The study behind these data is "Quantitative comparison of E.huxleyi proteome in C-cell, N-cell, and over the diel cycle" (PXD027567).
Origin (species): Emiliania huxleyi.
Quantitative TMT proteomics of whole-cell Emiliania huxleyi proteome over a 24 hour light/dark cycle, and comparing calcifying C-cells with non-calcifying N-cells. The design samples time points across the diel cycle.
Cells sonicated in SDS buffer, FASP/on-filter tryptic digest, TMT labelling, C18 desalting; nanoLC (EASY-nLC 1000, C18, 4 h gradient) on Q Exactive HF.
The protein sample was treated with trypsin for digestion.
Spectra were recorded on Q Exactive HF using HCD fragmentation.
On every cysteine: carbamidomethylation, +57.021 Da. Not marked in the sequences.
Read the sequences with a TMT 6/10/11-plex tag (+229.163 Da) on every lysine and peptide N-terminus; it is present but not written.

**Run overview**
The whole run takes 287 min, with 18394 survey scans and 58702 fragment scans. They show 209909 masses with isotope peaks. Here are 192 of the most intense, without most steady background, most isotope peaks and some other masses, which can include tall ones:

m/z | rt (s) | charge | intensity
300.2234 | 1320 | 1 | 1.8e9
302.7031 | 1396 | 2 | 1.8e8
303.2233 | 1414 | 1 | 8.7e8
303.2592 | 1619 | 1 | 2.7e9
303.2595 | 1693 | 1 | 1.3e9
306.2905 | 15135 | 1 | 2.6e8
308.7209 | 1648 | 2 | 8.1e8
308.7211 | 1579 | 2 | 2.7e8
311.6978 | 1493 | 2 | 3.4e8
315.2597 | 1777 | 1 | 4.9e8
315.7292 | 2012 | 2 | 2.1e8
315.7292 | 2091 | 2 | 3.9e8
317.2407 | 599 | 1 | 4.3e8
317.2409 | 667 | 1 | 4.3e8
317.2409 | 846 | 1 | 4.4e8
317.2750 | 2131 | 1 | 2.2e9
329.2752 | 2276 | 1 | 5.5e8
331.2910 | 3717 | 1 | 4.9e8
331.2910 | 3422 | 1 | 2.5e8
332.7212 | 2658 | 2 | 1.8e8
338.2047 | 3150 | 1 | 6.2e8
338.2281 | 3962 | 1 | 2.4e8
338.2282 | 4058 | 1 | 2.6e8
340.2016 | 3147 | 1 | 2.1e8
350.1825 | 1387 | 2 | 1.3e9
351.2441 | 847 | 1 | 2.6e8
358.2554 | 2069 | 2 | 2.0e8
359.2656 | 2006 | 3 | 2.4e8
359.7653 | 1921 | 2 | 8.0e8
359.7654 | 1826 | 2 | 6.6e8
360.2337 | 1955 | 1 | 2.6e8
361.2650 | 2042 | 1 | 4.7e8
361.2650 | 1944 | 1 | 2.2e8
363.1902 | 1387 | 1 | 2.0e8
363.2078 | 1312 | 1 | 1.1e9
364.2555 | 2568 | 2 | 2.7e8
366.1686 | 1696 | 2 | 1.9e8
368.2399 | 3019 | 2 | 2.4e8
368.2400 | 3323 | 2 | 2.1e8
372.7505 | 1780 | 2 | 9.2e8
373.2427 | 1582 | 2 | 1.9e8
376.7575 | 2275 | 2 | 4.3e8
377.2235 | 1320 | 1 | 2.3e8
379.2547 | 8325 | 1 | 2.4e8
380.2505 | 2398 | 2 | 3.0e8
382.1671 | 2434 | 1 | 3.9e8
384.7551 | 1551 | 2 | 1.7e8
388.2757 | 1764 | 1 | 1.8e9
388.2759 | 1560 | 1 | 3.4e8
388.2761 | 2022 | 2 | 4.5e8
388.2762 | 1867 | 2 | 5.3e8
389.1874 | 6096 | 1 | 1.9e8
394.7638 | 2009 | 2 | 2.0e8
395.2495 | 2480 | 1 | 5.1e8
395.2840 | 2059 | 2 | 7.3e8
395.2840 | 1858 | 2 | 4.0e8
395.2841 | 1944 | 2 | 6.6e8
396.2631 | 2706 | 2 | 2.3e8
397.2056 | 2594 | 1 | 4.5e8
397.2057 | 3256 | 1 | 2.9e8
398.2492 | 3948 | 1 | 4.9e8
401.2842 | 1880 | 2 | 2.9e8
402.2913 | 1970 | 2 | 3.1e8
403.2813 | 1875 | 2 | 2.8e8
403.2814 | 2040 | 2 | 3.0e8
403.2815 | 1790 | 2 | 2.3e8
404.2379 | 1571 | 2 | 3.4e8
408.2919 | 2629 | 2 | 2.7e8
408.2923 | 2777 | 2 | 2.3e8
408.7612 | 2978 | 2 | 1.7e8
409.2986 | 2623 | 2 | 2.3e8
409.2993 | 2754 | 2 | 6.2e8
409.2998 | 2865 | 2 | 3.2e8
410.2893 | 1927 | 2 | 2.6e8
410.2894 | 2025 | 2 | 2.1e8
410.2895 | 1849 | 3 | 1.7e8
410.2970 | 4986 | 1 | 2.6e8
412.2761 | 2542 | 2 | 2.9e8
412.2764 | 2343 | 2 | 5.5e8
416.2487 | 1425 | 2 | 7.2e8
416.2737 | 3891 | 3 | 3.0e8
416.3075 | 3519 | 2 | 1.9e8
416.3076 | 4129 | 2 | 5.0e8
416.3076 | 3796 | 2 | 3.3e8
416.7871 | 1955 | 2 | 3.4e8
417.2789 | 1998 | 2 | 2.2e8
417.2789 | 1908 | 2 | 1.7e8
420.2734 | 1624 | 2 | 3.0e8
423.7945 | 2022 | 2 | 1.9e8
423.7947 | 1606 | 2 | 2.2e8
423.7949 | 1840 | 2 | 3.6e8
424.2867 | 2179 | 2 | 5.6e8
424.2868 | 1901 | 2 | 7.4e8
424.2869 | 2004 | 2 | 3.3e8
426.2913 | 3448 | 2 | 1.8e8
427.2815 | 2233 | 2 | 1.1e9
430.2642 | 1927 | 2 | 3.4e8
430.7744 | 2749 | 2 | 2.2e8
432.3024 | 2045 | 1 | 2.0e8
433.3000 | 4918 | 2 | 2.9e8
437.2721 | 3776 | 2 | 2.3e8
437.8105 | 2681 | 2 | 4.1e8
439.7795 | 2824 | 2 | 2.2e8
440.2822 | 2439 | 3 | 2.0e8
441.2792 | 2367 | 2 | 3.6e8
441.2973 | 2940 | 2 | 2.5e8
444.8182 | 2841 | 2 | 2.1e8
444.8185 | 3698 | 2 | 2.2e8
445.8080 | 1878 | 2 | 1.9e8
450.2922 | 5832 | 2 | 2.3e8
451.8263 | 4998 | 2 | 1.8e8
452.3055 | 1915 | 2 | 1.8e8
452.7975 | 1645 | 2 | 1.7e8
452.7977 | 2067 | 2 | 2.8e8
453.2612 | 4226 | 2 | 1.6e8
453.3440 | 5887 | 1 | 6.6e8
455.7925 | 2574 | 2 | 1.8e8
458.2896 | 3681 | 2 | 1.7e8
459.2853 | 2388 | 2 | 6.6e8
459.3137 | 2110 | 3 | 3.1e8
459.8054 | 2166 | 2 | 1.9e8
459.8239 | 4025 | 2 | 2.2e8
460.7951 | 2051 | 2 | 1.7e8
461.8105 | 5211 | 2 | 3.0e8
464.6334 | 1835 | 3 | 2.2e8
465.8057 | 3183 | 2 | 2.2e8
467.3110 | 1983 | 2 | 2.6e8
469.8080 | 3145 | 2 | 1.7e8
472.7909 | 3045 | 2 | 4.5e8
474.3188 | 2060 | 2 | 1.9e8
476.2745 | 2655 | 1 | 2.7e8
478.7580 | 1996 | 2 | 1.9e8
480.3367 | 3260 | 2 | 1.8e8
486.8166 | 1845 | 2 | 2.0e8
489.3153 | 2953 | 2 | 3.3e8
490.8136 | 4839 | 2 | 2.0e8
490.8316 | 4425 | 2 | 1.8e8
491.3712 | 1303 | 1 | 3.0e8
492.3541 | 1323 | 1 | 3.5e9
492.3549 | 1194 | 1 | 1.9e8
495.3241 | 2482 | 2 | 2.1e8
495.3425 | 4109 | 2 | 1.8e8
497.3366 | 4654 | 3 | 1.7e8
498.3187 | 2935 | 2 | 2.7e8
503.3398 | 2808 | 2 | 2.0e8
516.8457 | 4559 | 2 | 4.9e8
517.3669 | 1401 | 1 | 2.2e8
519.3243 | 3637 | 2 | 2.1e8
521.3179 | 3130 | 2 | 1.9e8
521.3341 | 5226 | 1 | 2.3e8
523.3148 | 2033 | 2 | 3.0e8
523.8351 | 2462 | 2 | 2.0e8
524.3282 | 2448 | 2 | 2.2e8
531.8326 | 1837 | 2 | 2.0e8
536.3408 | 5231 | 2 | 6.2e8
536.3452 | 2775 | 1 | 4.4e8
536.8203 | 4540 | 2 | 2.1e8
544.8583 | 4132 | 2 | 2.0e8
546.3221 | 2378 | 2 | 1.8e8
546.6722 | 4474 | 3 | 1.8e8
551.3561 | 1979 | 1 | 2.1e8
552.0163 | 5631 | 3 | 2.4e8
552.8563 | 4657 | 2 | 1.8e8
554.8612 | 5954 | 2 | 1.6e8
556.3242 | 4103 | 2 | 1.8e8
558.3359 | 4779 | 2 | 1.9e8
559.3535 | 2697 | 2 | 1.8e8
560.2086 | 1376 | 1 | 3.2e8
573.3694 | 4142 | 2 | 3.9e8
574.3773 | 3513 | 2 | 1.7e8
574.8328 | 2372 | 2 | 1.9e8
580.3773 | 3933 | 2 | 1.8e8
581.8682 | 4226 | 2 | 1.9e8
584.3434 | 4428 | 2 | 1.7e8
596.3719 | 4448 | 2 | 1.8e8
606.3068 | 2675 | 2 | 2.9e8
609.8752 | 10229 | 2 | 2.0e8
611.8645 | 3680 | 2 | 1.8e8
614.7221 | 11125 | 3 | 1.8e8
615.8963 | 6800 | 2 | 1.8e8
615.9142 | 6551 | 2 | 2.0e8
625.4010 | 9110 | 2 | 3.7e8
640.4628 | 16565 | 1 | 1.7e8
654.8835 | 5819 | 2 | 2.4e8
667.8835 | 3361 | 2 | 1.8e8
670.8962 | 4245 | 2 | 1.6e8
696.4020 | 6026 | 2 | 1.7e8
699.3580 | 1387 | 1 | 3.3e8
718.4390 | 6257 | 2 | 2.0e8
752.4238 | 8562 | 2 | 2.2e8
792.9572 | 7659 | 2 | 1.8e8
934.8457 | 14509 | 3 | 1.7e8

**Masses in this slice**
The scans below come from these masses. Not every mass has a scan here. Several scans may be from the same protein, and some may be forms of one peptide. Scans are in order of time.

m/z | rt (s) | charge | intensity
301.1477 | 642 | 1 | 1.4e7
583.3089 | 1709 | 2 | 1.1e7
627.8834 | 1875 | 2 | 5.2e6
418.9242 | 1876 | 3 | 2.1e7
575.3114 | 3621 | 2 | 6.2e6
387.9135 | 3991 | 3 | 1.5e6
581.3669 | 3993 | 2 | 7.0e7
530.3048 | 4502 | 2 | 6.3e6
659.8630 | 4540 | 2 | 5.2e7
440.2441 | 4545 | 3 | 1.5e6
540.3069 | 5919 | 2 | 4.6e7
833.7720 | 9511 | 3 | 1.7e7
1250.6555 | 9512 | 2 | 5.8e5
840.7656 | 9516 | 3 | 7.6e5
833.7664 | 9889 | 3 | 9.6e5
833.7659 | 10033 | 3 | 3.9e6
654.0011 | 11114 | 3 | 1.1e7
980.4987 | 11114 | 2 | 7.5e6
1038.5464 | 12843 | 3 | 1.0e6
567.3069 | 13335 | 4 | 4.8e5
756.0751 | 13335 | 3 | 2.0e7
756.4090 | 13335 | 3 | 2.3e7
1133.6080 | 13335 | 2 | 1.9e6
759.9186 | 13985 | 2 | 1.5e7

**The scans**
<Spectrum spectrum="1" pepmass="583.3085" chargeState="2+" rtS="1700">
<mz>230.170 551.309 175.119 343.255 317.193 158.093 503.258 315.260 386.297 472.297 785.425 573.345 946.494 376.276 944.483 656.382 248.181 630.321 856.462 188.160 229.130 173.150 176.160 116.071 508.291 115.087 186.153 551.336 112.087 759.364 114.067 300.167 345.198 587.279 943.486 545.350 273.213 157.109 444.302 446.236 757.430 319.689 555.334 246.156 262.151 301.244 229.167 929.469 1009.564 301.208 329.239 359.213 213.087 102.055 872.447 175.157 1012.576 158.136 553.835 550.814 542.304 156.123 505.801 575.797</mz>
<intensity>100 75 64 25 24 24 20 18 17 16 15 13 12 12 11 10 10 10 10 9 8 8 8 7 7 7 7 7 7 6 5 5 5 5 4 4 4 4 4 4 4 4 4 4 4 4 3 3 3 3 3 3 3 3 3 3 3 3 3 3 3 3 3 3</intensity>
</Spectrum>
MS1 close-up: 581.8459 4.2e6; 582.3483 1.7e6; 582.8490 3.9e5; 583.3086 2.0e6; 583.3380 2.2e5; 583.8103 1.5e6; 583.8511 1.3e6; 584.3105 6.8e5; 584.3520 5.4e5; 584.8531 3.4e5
Fragment assignments: 175.119 -> y1 | 246.156 -> y2 | 317.193 -> y3 | 446.236 -> y4 | 343.255 -> b1 | 472.297 -> b2 | 573.345 -> b3 | 157.109 -> y1-H2O | 158.093 -> y1-NH3 | 229.130 -> y2-NH3 | 300.167 -> y3-NH3 | 630.321 -> y6-CH4SO | 759.364 -> y7-CH4SO | 555.334 -> b3-H2O | 656.382 -> b4-CH4SO | 785.425 -> b5-CH4SO | 856.462 -> b6-CH4SO | 315.260 -> a1 | 444.302 -> a2 | 545.350 -> a3 | 551.309 -> parent-CH4SO++ | 102.055 -> immonium E | 112.087 -> immonium R-NH3 | 230.170 -> whole tag
First choice: LETM[+15.9949]EAAR
Certainty: firm
Competing matches: none found

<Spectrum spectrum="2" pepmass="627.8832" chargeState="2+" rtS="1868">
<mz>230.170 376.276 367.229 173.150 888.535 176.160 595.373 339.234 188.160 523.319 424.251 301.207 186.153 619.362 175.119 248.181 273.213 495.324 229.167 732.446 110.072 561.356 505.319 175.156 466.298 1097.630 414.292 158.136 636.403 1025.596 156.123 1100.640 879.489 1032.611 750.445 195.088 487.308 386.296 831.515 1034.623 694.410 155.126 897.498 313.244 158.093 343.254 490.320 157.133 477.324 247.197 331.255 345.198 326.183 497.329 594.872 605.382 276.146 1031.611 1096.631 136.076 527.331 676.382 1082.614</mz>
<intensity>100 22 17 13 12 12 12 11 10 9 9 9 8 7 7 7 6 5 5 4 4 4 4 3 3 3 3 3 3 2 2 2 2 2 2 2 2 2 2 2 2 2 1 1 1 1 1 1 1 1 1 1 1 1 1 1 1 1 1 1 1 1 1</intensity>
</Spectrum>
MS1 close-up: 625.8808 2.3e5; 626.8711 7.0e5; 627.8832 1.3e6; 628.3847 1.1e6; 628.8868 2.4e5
Fragment assignments: 376.276 -> y1 | 505.319 -> y2 | 619.362 -> y3 | 732.446 -> y4 | 831.515 -> y5 | 888.535 -> y6 | 367.229 -> b1 | 424.251 -> b2 | 523.319 -> b3 | 636.403 -> b4 | 750.445 -> b5 | 879.489 -> b6 | 487.308 -> y2-H2O | 339.234 -> a1 | 495.324 -> a3 | 110.072 -> immonium H | 230.170 -> whole tag
First choice: HGVLNEK
Certainty: firm
Competing matches: none found

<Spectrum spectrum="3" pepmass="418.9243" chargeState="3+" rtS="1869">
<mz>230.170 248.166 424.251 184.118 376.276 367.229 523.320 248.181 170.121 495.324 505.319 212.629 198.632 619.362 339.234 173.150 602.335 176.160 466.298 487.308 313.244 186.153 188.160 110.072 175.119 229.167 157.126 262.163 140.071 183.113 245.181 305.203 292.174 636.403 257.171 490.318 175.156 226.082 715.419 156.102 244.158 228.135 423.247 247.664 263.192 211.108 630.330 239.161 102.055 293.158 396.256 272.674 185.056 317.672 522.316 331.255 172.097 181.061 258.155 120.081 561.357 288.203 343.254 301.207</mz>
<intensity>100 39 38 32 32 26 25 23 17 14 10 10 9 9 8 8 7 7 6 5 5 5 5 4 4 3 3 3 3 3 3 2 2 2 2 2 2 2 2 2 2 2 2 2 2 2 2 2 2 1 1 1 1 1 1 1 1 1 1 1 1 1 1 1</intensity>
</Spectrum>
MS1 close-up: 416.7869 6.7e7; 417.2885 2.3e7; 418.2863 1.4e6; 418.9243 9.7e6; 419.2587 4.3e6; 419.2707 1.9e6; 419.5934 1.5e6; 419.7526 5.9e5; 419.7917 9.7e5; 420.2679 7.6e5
The same neutral mass as scan 2, in a different charge state and at about the same time. Shared peaks include scan 2's b1, b2, b3, b4, y1, y2 and y3.
Fragment assignments: 376.276 -> y1 | 505.319 -> y2 | 619.362 -> y3 | 367.229 -> b1 | 184.118 -> b1++ | 424.251 -> b2 | 212.629 -> b2++ | 523.320 -> b3 | 262.163 -> b3++ | 636.403 -> b4 | 487.308 -> y2-H2O | 244.158 -> y2-H2O++ | 602.335 -> y3-NH3 | 715.419 -> y4-NH3 | 339.234 -> a1 | 396.256 -> a2 | 495.324 -> a3 | 228.135 -> int. LN | 102.055 -> immonium E | 110.072 -> immonium H | 230.170 -> whole tag
First choice: HGVLNEK
Certainty: firm
Competing matches: none found

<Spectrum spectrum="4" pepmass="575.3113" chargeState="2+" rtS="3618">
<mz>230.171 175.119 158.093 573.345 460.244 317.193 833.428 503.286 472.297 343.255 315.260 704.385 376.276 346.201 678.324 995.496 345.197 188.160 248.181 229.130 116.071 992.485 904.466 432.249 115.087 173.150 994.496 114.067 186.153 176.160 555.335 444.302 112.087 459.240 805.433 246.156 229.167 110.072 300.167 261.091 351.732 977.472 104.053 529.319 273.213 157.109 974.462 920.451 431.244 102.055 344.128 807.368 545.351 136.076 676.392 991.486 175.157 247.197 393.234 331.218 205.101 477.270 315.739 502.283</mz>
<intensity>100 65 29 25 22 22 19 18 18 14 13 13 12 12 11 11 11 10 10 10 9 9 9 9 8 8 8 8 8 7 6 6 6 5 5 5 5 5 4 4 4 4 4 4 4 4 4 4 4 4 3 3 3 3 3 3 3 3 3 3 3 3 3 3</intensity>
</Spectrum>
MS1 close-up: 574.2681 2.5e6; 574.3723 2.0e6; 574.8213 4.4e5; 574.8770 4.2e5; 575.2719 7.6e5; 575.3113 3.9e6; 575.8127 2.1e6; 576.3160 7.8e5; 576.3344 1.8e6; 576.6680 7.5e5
Against scan 1, this peptide measures about 15.99 Da lighter. Shared peaks include that scan's b1, b2, b3, y1, y2 and y3.
Fragment assignments: 175.119 -> y1 | 246.156 -> y2 | 317.193 -> y3 | 678.324 -> y6 | 807.368 -> y7 | 343.255 -> b1 | 472.297 -> b2 | 573.345 -> b3 | 704.385 -> b4 | 833.428 -> b5 | 904.466 -> b6 | 157.109 -> y1-H2O | 158.093 -> y1-NH3 | 229.130 -> y2-NH3 | 300.167 -> y3-NH3 | 555.335 -> b3-H2O | 315.260 -> a1 | 444.302 -> a2 | 545.351 -> a3 | 676.392 -> a4 | 805.433 -> a5 | 261.091 -> int. ME | 102.055 -> immonium E | 104.053 -> immonium M | 112.087 -> immonium R-NH3 | 230.171 -> whole tag
First choice: LETMEAAR
Certainty: firm
Competing matches: none found

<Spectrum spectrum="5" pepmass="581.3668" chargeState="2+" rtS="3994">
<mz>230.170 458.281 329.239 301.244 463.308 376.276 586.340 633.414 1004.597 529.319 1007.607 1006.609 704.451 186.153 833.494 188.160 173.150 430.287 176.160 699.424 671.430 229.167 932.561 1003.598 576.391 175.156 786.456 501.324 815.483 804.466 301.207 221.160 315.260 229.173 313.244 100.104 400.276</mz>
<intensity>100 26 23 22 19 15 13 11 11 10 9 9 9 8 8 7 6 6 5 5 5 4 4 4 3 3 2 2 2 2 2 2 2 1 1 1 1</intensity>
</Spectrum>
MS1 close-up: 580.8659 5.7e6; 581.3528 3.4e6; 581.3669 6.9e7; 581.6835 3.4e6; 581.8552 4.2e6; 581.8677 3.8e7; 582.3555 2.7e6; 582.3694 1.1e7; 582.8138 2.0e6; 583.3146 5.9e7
Fragment assignments: 376.276 -> y1 | 463.308 -> y2 | 576.391 -> y3 | 633.414 -> y4 | 704.451 -> y5 | 833.494 -> y6 | 329.239 -> b1 | 458.281 -> b2 | 529.319 -> b3 | 586.340 -> b4 | 699.424 -> b5 | 786.456 -> b6 | 815.483 -> y6-H2O | 301.244 -> a1 | 430.287 -> a2 | 501.324 -> a3 | 671.430 -> a5 | 230.170 -> whole tag
First choice: VEAGLSK
Certainty: firm
Competing matches: none found

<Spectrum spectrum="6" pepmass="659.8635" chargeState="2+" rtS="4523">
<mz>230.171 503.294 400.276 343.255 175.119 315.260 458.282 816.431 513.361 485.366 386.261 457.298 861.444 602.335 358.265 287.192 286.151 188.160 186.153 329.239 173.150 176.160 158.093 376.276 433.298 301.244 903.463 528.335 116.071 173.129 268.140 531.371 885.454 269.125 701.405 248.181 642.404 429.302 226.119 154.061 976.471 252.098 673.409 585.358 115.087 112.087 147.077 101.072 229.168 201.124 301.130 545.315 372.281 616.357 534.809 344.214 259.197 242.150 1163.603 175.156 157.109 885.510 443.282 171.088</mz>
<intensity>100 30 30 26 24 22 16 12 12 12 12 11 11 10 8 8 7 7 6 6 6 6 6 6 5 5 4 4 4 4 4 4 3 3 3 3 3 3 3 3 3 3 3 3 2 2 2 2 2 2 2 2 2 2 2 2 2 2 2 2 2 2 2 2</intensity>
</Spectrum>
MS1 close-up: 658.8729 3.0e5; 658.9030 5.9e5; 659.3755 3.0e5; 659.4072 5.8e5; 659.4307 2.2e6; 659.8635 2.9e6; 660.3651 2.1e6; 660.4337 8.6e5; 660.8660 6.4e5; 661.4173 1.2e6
Fragment assignments: 175.119 -> y1 | 503.294 -> y4 | 861.444 -> y8 | 976.471 -> y9 | 343.255 -> b1 | 458.282 -> b2 | 545.315 -> b3 | 602.335 -> b4 | 701.405 -> b5 | 816.431 -> b6 | 903.463 -> b7 | 157.109 -> y1-H2O | 158.093 -> y1-NH3 | 286.151 -> y2-NH3 | 885.454 -> b7-H2O | 315.260 -> a1 | 673.409 -> a5 | 101.072 -> immonium Q | 112.087 -> immonium R-NH3 | 230.171 -> whole tag
First choice: IDSGVDSLQR
Certainty: firm
Competing matches: none found

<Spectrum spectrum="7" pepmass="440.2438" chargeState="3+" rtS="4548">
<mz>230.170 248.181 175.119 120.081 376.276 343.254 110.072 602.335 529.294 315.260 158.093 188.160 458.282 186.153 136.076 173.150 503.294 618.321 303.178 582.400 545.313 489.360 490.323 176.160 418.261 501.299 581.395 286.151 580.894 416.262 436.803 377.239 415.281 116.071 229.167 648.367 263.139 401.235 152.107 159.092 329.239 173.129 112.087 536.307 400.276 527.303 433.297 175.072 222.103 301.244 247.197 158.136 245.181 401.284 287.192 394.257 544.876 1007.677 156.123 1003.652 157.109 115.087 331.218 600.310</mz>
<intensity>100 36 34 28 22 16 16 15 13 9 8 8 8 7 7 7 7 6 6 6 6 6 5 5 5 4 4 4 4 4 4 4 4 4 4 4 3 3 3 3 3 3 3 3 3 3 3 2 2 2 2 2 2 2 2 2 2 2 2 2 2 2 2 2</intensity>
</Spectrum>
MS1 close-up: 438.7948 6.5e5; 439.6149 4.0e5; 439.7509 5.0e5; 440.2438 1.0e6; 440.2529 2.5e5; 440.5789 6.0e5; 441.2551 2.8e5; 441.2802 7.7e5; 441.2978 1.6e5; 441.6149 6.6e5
Same neutral mass as scan 6, in a different charge state and at about the same time. The peaks in common include scan 6's b1, b2, b3, b4, y1 and y4.
Fragment assignments: 175.119 -> y1 | 303.178 -> y2 | 416.262 -> y3 | 503.294 -> y4 | 618.321 -> y5 | 343.254 -> b1 | 458.282 -> b2 | 545.313 -> b3 | 602.335 -> b4 | 157.109 -> y1-H2O | 158.093 -> y1-NH3 | 286.151 -> y2-NH3 | 600.310 -> y5-H2O | 527.303 -> b3-H2O | 315.260 -> a1 | 112.087 -> immonium R-NH3 | 230.170 -> whole tag
First choice: IDSGVDSLQR
Certainty: firm
Competing matches: none found

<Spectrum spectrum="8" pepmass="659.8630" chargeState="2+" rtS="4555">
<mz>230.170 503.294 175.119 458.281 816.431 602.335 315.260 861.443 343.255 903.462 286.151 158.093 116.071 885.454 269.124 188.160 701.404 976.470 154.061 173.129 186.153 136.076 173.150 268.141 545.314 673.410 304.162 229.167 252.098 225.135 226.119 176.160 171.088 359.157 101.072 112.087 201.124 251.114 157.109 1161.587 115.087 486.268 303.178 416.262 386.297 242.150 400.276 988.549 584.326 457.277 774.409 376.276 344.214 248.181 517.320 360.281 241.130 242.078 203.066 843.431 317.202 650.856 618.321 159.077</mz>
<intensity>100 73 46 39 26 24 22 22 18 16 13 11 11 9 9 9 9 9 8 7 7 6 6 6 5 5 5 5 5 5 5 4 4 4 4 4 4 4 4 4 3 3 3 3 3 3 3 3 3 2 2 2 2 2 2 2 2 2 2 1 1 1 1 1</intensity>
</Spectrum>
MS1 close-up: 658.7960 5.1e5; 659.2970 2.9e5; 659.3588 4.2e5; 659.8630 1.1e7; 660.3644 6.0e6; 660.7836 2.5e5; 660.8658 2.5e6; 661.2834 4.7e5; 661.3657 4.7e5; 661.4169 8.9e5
Same precursor as scan 6. Recurring here: that scan's b4, b5, b6, b7, y1, y4, y8 and y9.
Fragment assignments: 175.119 -> y1 | 303.178 -> y2 | 416.262 -> y3 | 503.294 -> y4 | 618.321 -> y5 | 774.409 -> y7 | 861.443 -> y8 | 976.470 -> y9 | 343.255 -> b1 | 458.281 -> b2 | 545.314 -> b3 | 602.335 -> b4 | 701.404 -> b5 | 816.431 -> b6 | 903.462 -> b7 | 157.109 -> y1-H2O | 158.093 -> y1-NH3 | 286.151 -> y2-NH3 | 486.268 -> y4-NH3 | 843.431 -> y8-H2O | 584.326 -> b4-H2O | 885.454 -> b7-H2O | 315.260 -> a1 | 517.320 -> a3 | 673.410 -> a5 | 650.856 -> parent-H2O++ | 173.129 -> int. SL-CO | 201.124 -> int. SL | 203.066 -> int. DS | 242.150 -> int. LQ | 359.157 -> int. DSGV | 101.072 -> immonium Q | 112.087 -> immonium R-NH3 | 230.170 -> whole tag
First choice: IDSGVDSLQR
Certainty: firm
Competing matches: none found

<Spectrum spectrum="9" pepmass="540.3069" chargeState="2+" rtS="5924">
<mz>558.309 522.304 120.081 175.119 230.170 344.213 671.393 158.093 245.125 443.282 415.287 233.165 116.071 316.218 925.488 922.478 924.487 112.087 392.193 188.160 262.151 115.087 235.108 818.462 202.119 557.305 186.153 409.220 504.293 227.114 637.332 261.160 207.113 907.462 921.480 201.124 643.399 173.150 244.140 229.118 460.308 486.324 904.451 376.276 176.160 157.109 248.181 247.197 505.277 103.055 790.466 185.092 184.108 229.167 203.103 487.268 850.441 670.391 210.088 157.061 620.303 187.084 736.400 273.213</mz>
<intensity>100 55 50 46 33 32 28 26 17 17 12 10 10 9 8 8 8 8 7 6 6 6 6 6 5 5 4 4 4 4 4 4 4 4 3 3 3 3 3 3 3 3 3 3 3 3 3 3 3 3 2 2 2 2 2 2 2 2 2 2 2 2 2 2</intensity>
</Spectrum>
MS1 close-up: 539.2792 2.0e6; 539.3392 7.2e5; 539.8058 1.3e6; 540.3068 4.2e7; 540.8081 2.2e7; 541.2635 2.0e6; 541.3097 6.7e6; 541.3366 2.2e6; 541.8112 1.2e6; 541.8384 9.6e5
Fragment assignments: 175.119 -> y1 | 262.151 -> y2 | 409.220 -> y3 | 522.304 -> y4 | 637.332 -> y5 | 736.400 -> y6 | 344.213 -> b1 | 443.282 -> b2 | 558.309 -> b3 | 671.393 -> b4 | 818.462 -> b5 | 157.109 -> y1-H2O | 158.093 -> y1-NH3 | 244.140 -> y2-H2O | 245.125 -> y2-NH3 | 392.193 -> y3-NH3 | 504.293 -> y4-H2O | 505.277 -> y4-NH3 | 620.303 -> y5-NH3 | 316.218 -> a1 | 415.287 -> a2 | 643.399 -> a4 | 790.466 -> a5 | 201.124 -> int. DL-CO | 207.113 -> int. FS-CO | 229.118 -> int. DL | 233.165 -> int. LF-CO | 235.108 -> int. FS | 261.160 -> int. LF | 112.087 -> immonium R-NH3 | 120.081 -> immonium F | 230.170 -> whole tag
First choice: NVDLFSR
Certainty: firm
Competing matches: none found

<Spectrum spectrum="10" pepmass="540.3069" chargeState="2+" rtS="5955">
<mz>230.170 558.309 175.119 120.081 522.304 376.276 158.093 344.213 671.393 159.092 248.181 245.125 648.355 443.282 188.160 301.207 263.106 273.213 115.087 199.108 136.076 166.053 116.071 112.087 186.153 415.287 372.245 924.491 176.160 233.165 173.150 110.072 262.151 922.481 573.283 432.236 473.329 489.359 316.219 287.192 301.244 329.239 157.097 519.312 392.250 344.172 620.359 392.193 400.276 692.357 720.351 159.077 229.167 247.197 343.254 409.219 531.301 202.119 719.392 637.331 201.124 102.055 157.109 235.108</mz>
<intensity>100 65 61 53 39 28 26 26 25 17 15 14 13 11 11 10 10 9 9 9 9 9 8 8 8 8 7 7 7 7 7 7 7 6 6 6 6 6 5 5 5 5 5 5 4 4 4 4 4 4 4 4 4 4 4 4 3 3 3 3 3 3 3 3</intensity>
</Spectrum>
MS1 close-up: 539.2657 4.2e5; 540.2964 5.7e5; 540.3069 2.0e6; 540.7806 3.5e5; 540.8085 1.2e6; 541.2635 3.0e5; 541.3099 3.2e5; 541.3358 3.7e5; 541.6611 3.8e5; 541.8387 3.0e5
The same precursor as scan 9. Shared peaks include that scan's b2, b3, b4, y1, y2, y3, y4 and y5.
Fragment assignments: 175.119 -> y1 | 262.151 -> y2 | 409.219 -> y3 | 522.304 -> y4 | 637.331 -> y5 | 344.213 -> b1 | 443.282 -> b2 | 558.309 -> b3 | 671.393 -> b4 | 157.109 -> y1-H2O | 158.093 -> y1-NH3 | 245.125 -> y2-NH3 | 392.193 -> y3-NH3 | 316.219 -> a1 | 415.287 -> a2 | 531.301 -> parent-H2O++ | 235.108 -> int. FS | 112.087 -> immonium R-NH3 | 120.081 -> immonium F | 230.170 -> whole tag
First choice: NVDLFSR
Certainty: firm
Competing matches: none found

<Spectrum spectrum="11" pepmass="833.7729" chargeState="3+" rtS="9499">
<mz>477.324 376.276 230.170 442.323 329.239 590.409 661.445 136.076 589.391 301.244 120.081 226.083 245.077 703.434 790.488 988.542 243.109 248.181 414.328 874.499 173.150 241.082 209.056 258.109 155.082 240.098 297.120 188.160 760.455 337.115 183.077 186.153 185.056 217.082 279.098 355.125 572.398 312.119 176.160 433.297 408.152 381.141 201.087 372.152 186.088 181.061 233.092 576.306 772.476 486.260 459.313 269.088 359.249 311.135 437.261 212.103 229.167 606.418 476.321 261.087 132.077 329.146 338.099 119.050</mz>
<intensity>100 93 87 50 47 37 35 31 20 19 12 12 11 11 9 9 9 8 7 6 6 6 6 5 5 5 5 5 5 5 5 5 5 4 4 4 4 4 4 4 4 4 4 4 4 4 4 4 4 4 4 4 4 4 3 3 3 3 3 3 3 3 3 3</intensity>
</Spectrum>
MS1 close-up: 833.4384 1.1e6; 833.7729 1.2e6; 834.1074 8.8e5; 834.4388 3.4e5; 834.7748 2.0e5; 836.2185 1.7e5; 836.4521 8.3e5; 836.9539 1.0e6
Fragment assignments: 376.276 -> y1 | 477.324 -> y2 | 590.409 -> y3 | 661.445 -> y4 | 790.488 -> y5 | 329.239 -> b1 | 442.323 -> b2 | 589.391 -> b3 | 703.434 -> b4 | 760.455 -> b5 | 874.499 -> b6 | 988.542 -> b7 | 359.249 -> y1-NH3 | 459.313 -> y2-H2O | 572.398 -> y3-H2O | 772.476 -> y5-H2O | 301.244 -> a1 | 414.328 -> a2 | 183.077 -> int. EA-H2O | 186.088 -> int. AN | 201.087 -> int. EA | 217.082 -> int. DE-CO | 240.098 -> int. QE-H2O | 243.109 -> int. NQ | 245.077 -> int. DE | 258.109 -> int. QE | 279.098 -> int. YD | 311.135 -> int. QEA-H2O | 329.146 -> int. QEA | 372.152 -> int. NQE | 120.081 -> immonium F | 136.076 -> immonium Y | 230.170 -> whole tag
First choice: VIFNGNNYDEANQEALTK picked at isotope +1
Certainty: firm
Competing matches: none found

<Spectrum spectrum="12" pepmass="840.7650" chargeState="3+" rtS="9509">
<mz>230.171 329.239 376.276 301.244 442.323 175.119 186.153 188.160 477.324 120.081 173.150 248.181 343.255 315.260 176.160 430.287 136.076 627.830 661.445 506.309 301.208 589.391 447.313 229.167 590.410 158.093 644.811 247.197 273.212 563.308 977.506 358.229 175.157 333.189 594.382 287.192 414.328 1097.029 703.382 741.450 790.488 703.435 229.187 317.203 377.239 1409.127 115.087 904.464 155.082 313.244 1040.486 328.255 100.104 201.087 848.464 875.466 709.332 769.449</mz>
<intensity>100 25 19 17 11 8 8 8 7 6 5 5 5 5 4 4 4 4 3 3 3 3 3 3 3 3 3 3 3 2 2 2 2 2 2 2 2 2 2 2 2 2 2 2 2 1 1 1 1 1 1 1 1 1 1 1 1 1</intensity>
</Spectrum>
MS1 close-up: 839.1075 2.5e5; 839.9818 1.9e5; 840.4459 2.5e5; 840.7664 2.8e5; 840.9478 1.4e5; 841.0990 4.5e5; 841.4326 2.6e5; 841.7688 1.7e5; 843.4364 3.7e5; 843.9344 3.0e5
Fragment assignments: 376.276 -> y1 | 477.324 -> y2 | 590.410 -> y3 | 661.445 -> y4 | 790.488 -> y5 | 627.830 -> y9++ | 329.239 -> b1 | 442.323 -> b2 | 589.391 -> b3 | 703.435 -> b4 | 287.192 -> y3-NH3++ | 301.244 -> a1 | 414.328 -> a2 | 120.081 -> immonium F | 136.076 -> immonium Y | 230.171 -> whole tag
First choice: VIFNGNNYDEANQEALTK plus a sodium ion in place of a proton (+21.982 Da), site not determined
Certainty: good
Competing matches: none found

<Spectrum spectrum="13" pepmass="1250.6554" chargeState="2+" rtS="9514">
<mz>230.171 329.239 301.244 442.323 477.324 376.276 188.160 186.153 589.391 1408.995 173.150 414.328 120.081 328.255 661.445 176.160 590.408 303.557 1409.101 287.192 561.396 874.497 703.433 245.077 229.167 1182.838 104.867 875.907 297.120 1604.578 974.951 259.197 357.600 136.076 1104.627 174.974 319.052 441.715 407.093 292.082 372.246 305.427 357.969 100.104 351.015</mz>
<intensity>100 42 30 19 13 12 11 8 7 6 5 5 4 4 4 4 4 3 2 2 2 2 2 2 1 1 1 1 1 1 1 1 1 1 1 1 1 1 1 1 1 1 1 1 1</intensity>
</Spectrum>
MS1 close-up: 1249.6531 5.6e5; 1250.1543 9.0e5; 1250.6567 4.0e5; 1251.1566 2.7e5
Fragment assignments: 376.276 -> y1 | 477.324 -> y2 | 590.408 -> y3 | 661.445 -> y4 | 329.239 -> b1 | 442.323 -> b2 | 589.391 -> b3 | 703.433 -> b4 | 874.497 -> b6 | 301.244 -> a1 | 414.328 -> a2 | 561.396 -> a3 | 245.077 -> int. DE | 120.081 -> immonium F | 136.076 -> immonium Y | 230.171 -> whole tag
First choice: VIFNGNNYDEANQEALTK picked at isotope +2
Certainty: firm
Competing matches: none found

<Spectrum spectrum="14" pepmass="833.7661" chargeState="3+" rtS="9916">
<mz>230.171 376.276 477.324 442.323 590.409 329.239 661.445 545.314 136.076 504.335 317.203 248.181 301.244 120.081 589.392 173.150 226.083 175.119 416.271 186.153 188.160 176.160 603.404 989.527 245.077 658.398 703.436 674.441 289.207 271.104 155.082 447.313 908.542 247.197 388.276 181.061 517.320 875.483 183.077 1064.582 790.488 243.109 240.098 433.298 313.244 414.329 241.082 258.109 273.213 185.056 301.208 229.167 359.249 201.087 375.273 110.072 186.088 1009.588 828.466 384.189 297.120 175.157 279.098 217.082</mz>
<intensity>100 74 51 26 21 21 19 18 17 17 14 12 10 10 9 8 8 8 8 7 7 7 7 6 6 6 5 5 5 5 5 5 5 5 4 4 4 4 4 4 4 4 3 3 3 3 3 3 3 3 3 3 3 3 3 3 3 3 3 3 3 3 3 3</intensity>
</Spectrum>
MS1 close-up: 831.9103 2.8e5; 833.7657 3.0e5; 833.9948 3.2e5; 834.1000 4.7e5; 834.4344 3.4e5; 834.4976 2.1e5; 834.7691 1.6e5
Against scan 12, the neutral mass is about 21.00 Da lighter. Shared peaks include scan 12's b2, b3, b4, y1, y2, y3, y4 and y5.
Fragment assignments: 376.276 -> y1 | 477.324 -> y2 | 590.409 -> y3 | 661.445 -> y4 | 790.488 -> y5 | 329.239 -> b1 | 442.323 -> b2 | 589.392 -> b3 | 703.436 -> b4 | 875.483 -> b6 | 989.527 -> b7 | 359.249 -> y1-NH3 | 301.244 -> a1 | 414.329 -> a2 | 183.077 -> int. EA-H2O | 186.088 -> int. AN | 201.087 -> int. EA | 217.082 -> int. DE-CO | 240.098 -> int. QE-H2O | 243.109 -> int. NQ | 245.077 -> int. DE | 258.109 -> int. QE | 279.098 -> int. YD | 120.081 -> immonium F | 136.076 -> immonium Y | 230.171 -> whole tag
First choice: VIFNGN[+0.9840]NYDEANQEALTK
Certainty: fair
Competing matches: VIFN[+0.9840]GNNYDEANQEALTK - speculative; VIFNGNN[+0.9840]YDEANQEALTK - speculative

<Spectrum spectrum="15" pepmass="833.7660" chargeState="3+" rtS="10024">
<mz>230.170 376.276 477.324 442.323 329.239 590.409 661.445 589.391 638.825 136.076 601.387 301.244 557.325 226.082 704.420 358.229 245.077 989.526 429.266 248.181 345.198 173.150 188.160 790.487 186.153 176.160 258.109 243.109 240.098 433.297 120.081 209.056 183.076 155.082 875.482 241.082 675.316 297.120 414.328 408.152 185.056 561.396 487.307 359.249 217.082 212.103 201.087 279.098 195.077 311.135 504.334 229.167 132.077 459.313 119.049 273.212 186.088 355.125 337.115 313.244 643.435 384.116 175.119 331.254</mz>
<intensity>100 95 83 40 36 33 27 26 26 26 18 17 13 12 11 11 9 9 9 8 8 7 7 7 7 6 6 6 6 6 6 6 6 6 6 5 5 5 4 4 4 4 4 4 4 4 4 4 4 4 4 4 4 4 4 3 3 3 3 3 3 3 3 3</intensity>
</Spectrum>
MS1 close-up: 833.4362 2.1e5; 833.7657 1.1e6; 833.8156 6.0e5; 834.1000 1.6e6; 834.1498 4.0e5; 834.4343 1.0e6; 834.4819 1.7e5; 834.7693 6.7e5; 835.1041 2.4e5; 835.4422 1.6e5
Compared with scan 12, the neutral mass is about 21.00 Da lighter. The peaks in common include scan 12's b1, b2, b3, y1, y2, y3, y4 and y5.
Fragment assignments: 376.276 -> y1 | 477.324 -> y2 | 590.409 -> y3 | 661.445 -> y4 | 790.487 -> y5 | 329.239 -> b1 | 442.323 -> b2 | 589.391 -> b3 | 704.420 -> b4 | 875.482 -> b6 | 989.526 -> b7 | 359.249 -> y1-NH3 | 459.313 -> y2-H2O | 643.435 -> y4-H2O | 301.244 -> a1 | 414.328 -> a2 | 561.396 -> a3 | 183.076 -> int. EA-H2O | 186.088 -> int. AN | 201.087 -> int. EA | 217.082 -> int. DE-CO | 240.098 -> int. QE-H2O | 243.109 -> int. NQ | 245.077 -> int. DE | 258.109 -> int. QE | 279.098 -> int. YD | 120.081 -> immonium F | 136.076 -> immonium Y | 230.170 -> whole tag
First choice: VIFN[+0.9840]GNNYDEANQEALTK
Certainty: firm
Competing matches: none found

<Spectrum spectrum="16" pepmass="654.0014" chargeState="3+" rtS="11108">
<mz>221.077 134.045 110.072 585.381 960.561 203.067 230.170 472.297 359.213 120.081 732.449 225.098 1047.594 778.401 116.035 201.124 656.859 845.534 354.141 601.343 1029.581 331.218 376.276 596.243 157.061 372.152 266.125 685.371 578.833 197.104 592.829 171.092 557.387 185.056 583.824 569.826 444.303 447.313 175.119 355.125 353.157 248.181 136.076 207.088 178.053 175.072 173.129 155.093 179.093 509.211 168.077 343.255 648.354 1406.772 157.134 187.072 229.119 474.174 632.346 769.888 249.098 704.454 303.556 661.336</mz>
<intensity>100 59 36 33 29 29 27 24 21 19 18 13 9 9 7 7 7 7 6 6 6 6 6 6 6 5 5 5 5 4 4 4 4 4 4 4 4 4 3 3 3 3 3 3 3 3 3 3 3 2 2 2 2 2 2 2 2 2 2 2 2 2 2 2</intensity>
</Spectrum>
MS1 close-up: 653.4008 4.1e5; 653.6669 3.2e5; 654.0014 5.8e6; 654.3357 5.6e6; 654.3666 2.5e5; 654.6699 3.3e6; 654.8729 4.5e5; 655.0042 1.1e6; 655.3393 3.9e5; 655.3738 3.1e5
Fragment assignments: 134.045 -> y1 | 221.077 -> y2 | 359.213 -> b1 | 472.297 -> b2 | 585.381 -> b3 | 732.449 -> b4 | 845.534 -> b5 | 960.561 -> b6 | 1047.594 -> b7 | 592.829 -> b8++ | 656.859 -> b9++ | 685.371 -> b10++ | 778.401 -> b12++ | 116.035 -> y1-H2O | 203.067 -> y2-H2O | 1029.581 -> b7-H2O | 583.824 -> b8-H2O++ | 769.888 -> b12-NH3++ | 331.218 -> a1 | 444.303 -> a2 | 557.387 -> a3 | 704.454 -> a4 | 173.129 -> int. IS-CO | 187.072 -> int. AD | 197.104 -> int. SH-CO | 201.124 -> int. IS | 207.088 -> int. SH-H2O | 225.098 -> int. SH | 229.119 -> int. LD | 266.125 -> int. HQ | 353.157 -> int. SHQ | 372.152 -> int. QGAD | 110.072 -> immonium H | 120.081 -> immonium F | 230.170 -> whole tag
First choice: ELLFLDSHQGADAISD
Certainty: firm
Competing matches: none found

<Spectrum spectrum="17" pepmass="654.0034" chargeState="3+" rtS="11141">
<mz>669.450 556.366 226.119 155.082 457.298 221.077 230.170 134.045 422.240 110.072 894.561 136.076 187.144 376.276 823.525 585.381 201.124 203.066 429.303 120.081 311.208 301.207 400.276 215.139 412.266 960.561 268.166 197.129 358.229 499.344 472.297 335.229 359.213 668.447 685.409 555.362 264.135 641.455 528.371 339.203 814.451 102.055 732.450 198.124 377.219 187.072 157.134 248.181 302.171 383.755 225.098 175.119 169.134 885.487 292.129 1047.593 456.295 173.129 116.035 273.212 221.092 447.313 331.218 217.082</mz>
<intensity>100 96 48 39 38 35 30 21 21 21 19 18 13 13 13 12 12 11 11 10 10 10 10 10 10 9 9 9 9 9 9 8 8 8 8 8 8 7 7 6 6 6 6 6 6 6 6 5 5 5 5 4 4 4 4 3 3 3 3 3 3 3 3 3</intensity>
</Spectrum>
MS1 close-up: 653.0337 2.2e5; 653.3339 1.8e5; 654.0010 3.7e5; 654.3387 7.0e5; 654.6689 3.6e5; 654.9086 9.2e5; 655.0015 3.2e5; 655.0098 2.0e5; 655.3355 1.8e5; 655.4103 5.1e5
The same precursor as scan 16. Recurring here: scan 16's b1, b2, b3, b4, b6, b7, y1 and y2.
Fragment assignments: 134.045 -> y1 | 221.077 -> y2 | 359.213 -> b1 | 472.297 -> b2 | 585.381 -> b3 | 732.450 -> b4 | 960.561 -> b6 | 1047.593 -> b7 | 116.035 -> y1-H2O | 203.066 -> y2-H2O | 331.218 -> a1 | 102.055 -> immonium E | 110.072 -> immonium H | 120.081 -> immonium F | 230.170 -> whole tag
First choice: ELLFLDSHQGADAISD
Certainty: firm
Competing matches: none found

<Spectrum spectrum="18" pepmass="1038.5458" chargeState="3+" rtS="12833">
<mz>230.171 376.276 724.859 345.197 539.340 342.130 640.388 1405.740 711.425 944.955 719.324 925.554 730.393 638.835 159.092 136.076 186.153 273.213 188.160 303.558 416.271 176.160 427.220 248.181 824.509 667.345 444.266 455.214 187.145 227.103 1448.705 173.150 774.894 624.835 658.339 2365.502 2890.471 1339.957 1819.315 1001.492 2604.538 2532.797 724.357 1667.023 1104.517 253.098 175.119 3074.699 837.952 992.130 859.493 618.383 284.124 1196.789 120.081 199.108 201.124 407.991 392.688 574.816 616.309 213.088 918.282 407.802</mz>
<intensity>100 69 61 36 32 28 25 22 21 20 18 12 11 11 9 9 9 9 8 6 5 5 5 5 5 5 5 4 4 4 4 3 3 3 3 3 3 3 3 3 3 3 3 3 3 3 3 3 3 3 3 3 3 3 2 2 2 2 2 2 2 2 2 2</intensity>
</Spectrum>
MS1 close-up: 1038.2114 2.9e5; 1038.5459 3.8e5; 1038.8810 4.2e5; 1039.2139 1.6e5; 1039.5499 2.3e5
Fragment assignments: 376.276 -> y1 | 539.340 -> y2 | 640.388 -> y3 | 711.425 -> y4 | 824.509 -> y5 | 925.554 -> y6 | 345.197 -> b1 | 444.266 -> b2 | 719.324 -> b4 | 638.835 -> b7++ | 667.345 -> b8++ | 1448.705 -> b9 | 724.859 -> b9++ | 944.955 -> b13++ | 1001.492 -> b14++ | 658.339 -> b8-H2O++ | 416.271 -> a2 | 199.108 -> int. PE-CO | 227.103 -> int. PE | 342.130 -> int. PED | 455.214 -> int. PEDL | 136.076 -> immonium Y | 159.092 -> immonium W | 230.171 -> whole tag
First choice: DVCDKAEGDVPEDLWTLATYK picked at isotope +1
Certainty: firm
Competing matches: none found

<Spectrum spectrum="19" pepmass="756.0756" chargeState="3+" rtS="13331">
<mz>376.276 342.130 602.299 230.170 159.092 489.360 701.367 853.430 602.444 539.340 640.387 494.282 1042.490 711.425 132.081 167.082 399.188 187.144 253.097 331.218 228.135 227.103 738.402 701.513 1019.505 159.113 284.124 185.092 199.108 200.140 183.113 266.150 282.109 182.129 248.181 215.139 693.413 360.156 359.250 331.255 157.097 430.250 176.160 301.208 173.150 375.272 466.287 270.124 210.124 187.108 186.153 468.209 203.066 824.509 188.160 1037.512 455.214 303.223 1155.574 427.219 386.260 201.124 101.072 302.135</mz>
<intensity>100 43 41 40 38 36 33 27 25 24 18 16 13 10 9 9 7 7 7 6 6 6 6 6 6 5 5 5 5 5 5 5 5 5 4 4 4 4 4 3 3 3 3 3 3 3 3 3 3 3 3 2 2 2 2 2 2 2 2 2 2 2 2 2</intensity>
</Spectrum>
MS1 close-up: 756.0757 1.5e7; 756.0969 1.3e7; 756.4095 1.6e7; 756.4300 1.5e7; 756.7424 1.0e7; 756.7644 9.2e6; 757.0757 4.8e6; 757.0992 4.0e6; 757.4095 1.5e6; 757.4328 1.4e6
Fragment assignments: 376.276 -> y1 | 539.340 -> y2 | 640.387 -> y3 | 711.425 -> y4 | 824.509 -> y5 | 301.208 -> b1 | 430.250 -> b2 | 602.299 -> b4 | 701.367 -> b5 | 1042.490 -> b8 | 1155.574 -> b9 | 359.250 -> y1-NH3 | 693.413 -> y4-H2O | 187.144 -> int. TL-CO | 199.108 -> int. PE-CO | 215.139 -> int. TL | 227.103 -> int. PE | 342.130 -> int. PED | 455.214 -> int. PEDL | 159.092 -> immonium W | 230.170 -> whole tag
First choice: AEGDVPEDLWTLATYK
Certainty: firm
Competing matches: none found

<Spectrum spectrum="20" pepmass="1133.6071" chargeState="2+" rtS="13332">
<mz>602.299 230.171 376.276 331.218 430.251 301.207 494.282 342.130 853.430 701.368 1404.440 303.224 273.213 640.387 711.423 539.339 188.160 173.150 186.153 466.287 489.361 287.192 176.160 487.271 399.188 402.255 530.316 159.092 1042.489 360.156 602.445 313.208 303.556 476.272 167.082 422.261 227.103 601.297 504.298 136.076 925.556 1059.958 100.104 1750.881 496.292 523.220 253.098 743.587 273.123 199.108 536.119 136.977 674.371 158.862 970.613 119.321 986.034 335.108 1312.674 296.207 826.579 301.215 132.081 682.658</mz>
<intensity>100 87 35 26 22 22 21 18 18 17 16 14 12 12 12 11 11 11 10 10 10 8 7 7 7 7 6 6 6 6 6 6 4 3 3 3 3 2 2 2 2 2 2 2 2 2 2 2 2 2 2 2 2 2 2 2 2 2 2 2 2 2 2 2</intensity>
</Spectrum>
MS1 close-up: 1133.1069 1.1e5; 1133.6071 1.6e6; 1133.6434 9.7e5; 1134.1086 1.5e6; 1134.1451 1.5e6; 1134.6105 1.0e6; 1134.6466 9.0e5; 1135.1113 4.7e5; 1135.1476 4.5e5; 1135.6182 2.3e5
The same neutral mass as scan 19, in a different charge state and at about the same time. Shared peaks include that scan's b2, b4, b5, b8, y1, y2, y3 and y4.
Fragment assignments: 376.276 -> y1 | 539.339 -> y2 | 640.387 -> y3 | 711.423 -> y4 | 925.556 -> y6 | 301.207 -> b1 | 430.251 -> b2 | 487.271 -> b3 | 602.299 -> b4 | 701.368 -> b5 | 1042.489 -> b8 | 273.213 -> a1 | 402.255 -> a2 | 199.108 -> int. PE-CO | 227.103 -> int. PE | 342.130 -> int. PED | 136.076 -> immonium Y | 159.092 -> immonium W | 230.171 -> whole tag
First choice: AEGDVPEDLWTLATYK
Certainty: firm
Competing matches: none found

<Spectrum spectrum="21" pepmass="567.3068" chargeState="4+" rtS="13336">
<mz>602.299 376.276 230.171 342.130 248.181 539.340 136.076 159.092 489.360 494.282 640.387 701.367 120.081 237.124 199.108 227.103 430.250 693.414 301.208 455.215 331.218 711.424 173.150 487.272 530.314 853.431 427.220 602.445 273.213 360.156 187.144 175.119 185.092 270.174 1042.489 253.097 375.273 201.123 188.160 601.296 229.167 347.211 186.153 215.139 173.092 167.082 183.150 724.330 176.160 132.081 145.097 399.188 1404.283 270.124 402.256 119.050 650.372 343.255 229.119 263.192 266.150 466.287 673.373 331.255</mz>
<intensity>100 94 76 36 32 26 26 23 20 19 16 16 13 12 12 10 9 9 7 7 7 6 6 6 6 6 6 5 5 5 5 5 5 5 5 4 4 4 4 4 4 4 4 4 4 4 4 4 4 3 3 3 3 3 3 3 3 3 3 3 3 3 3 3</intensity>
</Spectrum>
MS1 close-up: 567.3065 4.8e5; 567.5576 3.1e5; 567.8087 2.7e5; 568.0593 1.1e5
The same neutral mass as scan 20, at another charge and at about the same time. Shared peaks include that scan's b3, b4, b5, b8, y1, y2, y3 and y4.
Fragment assignments: 376.276 -> y1 | 539.340 -> y2 | 270.174 -> y2++ | 640.387 -> y3 | 711.424 -> y4 | 301.208 -> b1 | 430.250 -> b2 | 487.272 -> b3 | 602.299 -> b4 | 701.367 -> b5 | 1042.489 -> b8 | 693.414 -> y4-H2O | 347.211 -> y4-H2O++ | 273.213 -> a1 | 402.256 -> a2 | 673.373 -> a5 | 145.097 -> int. AT-CO | 173.092 -> int. AT | 187.144 -> int. TL-CO | 199.108 -> int. PE-CO | 201.123 -> int. DL-CO | 215.139 -> int. TL | 227.103 -> int. PE | 229.119 -> int. DL | 342.130 -> int. PED | 455.215 -> int. PEDL | 136.076 -> immonium Y | 159.092 -> immonium W | 230.171 -> whole tag
First choice: AEGDVPEDLWTLATYK
Certainty: firm
Competing matches: none found

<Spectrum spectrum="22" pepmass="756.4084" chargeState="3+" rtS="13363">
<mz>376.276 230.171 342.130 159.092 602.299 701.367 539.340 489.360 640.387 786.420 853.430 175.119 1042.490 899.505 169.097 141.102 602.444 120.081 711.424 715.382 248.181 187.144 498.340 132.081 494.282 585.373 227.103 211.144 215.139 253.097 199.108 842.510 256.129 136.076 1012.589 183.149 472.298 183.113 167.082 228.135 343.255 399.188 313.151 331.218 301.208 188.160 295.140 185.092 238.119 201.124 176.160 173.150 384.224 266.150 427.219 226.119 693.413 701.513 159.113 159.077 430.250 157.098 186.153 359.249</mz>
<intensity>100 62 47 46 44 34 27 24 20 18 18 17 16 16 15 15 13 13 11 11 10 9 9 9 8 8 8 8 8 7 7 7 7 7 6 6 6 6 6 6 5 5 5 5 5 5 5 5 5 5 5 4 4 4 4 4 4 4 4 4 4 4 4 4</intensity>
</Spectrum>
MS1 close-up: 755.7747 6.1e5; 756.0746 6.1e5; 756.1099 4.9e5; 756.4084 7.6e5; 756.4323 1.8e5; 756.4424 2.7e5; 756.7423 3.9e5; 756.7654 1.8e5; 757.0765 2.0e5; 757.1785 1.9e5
Fragment assignments: 376.276 -> y1 | 539.340 -> y2 | 640.387 -> y3 | 711.424 -> y4 | 301.208 -> b1 | 430.250 -> b2 | 602.299 -> b4 | 701.367 -> b5 | 1042.490 -> b8 | 359.249 -> y1-NH3 | 693.413 -> y4-H2O | 342.130 -> int. PED | 136.076 -> immonium Y | 159.092 -> immonium W | 230.171 -> whole tag
First choice: AEGDVPEDLWTLATYK picked at isotope +1
Certainty: firm
Competing matches: none found

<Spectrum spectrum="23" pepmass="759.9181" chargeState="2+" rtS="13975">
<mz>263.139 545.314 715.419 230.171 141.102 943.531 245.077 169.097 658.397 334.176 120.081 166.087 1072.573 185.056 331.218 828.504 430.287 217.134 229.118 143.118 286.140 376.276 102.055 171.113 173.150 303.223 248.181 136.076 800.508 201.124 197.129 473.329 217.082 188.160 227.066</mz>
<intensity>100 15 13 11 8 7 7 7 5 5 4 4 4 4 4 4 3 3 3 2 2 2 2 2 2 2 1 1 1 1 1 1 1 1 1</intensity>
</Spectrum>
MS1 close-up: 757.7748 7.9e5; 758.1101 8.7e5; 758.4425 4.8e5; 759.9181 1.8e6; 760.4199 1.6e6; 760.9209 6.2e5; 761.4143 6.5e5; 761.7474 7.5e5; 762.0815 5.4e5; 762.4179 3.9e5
Fragment assignments: 166.087 -> y1 | 263.139 -> y2 | 334.176 -> y3 | 331.218 -> b1 | 430.287 -> b2 | 545.314 -> b3 | 658.397 -> b4 | 715.419 -> b5 | 828.504 -> b6 | 943.531 -> b7 | 1072.573 -> b8 | 303.223 -> a1 | 800.508 -> a6 | 141.102 -> int. AP-CO | 143.118 -> int. LG-CO | 169.097 -> int. AP | 171.113 -> int. LG | 201.124 -> int. DL-CO | 217.082 -> int. DE-CO | 227.066 -> int. DE-H2O | 229.118 -> int. DL | 245.077 -> int. DE | 286.140 -> int. DLG | 102.055 -> immonium E | 120.081 -> immonium F | 230.171 -> whole tag
First choice: TVDLGLDEIAPF
Certainty: firm
Competing matches: none found

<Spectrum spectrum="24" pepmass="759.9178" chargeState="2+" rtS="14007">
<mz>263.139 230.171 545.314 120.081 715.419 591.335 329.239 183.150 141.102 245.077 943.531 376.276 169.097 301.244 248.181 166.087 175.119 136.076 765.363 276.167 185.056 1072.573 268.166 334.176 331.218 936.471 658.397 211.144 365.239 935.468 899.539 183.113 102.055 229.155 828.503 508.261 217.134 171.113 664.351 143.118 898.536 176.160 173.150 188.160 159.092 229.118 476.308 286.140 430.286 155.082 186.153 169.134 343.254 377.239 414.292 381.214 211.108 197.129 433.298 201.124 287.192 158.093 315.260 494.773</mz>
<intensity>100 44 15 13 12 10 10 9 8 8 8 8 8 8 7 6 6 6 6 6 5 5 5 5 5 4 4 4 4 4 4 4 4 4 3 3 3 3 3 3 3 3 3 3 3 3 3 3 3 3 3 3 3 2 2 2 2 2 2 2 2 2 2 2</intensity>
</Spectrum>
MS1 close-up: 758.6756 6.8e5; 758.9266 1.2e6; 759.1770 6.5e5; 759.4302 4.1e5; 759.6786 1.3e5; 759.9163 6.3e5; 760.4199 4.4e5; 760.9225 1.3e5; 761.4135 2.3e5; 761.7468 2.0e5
The same precursor as scan 23. Recurring here: scan 23's b4, b5, b6, b7, b8, y1, y2 and y3.
Fragment assignments: 166.087 -> y1 | 263.139 -> y2 | 334.176 -> y3 | 331.218 -> b1 | 430.286 -> b2 | 545.314 -> b3 | 658.397 -> b4 | 715.419 -> b5 | 828.503 -> b6 | 943.531 -> b7 | 1072.573 -> b8 | 141.102 -> int. AP-CO | 143.118 -> int. LG-CO | 169.097 -> int. AP | 171.113 -> int. LG | 201.124 -> int. DL-CO | 229.118 -> int. DL | 245.077 -> int. DE | 286.140 -> int. DLG | 102.055 -> immonium E | 120.081 -> immonium F | 230.171 -> whole tag
First choice: TVDLGLDEIAPF
Certainty: firm
Competing matches: none found

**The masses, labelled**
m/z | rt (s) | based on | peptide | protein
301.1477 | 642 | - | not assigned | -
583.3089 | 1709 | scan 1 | LETM[+15.9949]EAAR | GS catalytic domain-containing protein (A0A7S3SNW3)
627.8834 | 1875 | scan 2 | HGVLNEK | GS catalytic domain-containing protein (A0A7S3SNW3)
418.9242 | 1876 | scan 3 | HGVLNEK | GS catalytic domain-containing protein (A0A7S3SNW3)
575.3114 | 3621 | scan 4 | LETMEAAR | GS catalytic domain-containing protein (A0A7S3SNW3)
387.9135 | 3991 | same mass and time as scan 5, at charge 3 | VEAGLSK | GS catalytic domain-containing protein (A0A7S3SNW3)
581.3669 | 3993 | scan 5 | VEAGLSK | GS catalytic domain-containing protein (A0A7S3SNW3)
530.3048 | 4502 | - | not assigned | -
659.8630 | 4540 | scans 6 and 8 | IDSGVDSLQR | GS catalytic domain-containing protein (A0A7S3SNW3)
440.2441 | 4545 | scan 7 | IDSGVDSLQR | GS catalytic domain-containing protein (A0A7S3SNW3)
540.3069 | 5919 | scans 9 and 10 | NVDLFSR | GS catalytic domain-containing protein (A0A7S3SNW3)
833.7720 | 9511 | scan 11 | VIFNGNNYDEANQEALTK picked at isotope +1 | GS catalytic domain-containing protein (A0A7S3SNW3)
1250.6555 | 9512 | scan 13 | VIFNGNNYDEANQEALTK picked at isotope +2 | GS catalytic domain-containing protein (A0A7S3SNW3)
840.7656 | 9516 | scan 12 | VIFNGNNYDEANQEALTK with a sodium ion in place of a proton (+21.982 Da); the site is not settled | GS catalytic domain-containing protein (A0A7S3SNW3)
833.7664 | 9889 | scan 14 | VIFNGN[+0.9840]NYDEANQEALTK (uncertain) | GS catalytic domain-containing protein (A0A7S3SNW3)
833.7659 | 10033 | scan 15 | VIFN[+0.9840]GNNYDEANQEALTK | GS catalytic domain-containing protein (A0A7S3SNW3)
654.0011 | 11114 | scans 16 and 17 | ELLFLDSHQGADAISD | GS catalytic domain-containing protein (A0A7S3SNW3)
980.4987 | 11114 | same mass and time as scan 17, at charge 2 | ELLFLDSHQGADAISD | GS catalytic domain-containing protein (A0A7S3SNW3)
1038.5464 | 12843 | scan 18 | DVCDKAEGDVPEDLWTLATYK picked at isotope +1 | GS catalytic domain-containing protein (A0A7S3SNW3)
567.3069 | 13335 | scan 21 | AEGDVPEDLWTLATYK | GS catalytic domain-containing protein (A0A7S3SNW3)
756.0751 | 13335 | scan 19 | AEGDVPEDLWTLATYK | GS catalytic domain-containing protein (A0A7S3SNW3)
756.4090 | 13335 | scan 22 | AEGDVPEDLWTLATYK picked at isotope +1 | GS catalytic domain-containing protein (A0A7S3SNW3)
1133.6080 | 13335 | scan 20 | AEGDVPEDLWTLATYK | GS catalytic domain-containing protein (A0A7S3SNW3)
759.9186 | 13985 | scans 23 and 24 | TVDLGLDEIAPF | GS catalytic domain-containing protein (A0A7S3SNW3)

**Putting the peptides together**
- Scans 1, 2, 3, 4, 5, 6, 7, 8, 9, 10, 11, 12, 13, 14, 15, 16, 17, 18, 19, 20, 21, 22, 23 and 24: 10 peptides of GS catalytic domain-containing protein (EHUX00137_LOCUS23940, A0A7S3SNW3). These scans cover residues 462-473, 546-563, 569-578, 584-597, 653-659 and 678-722 of its 722 residues.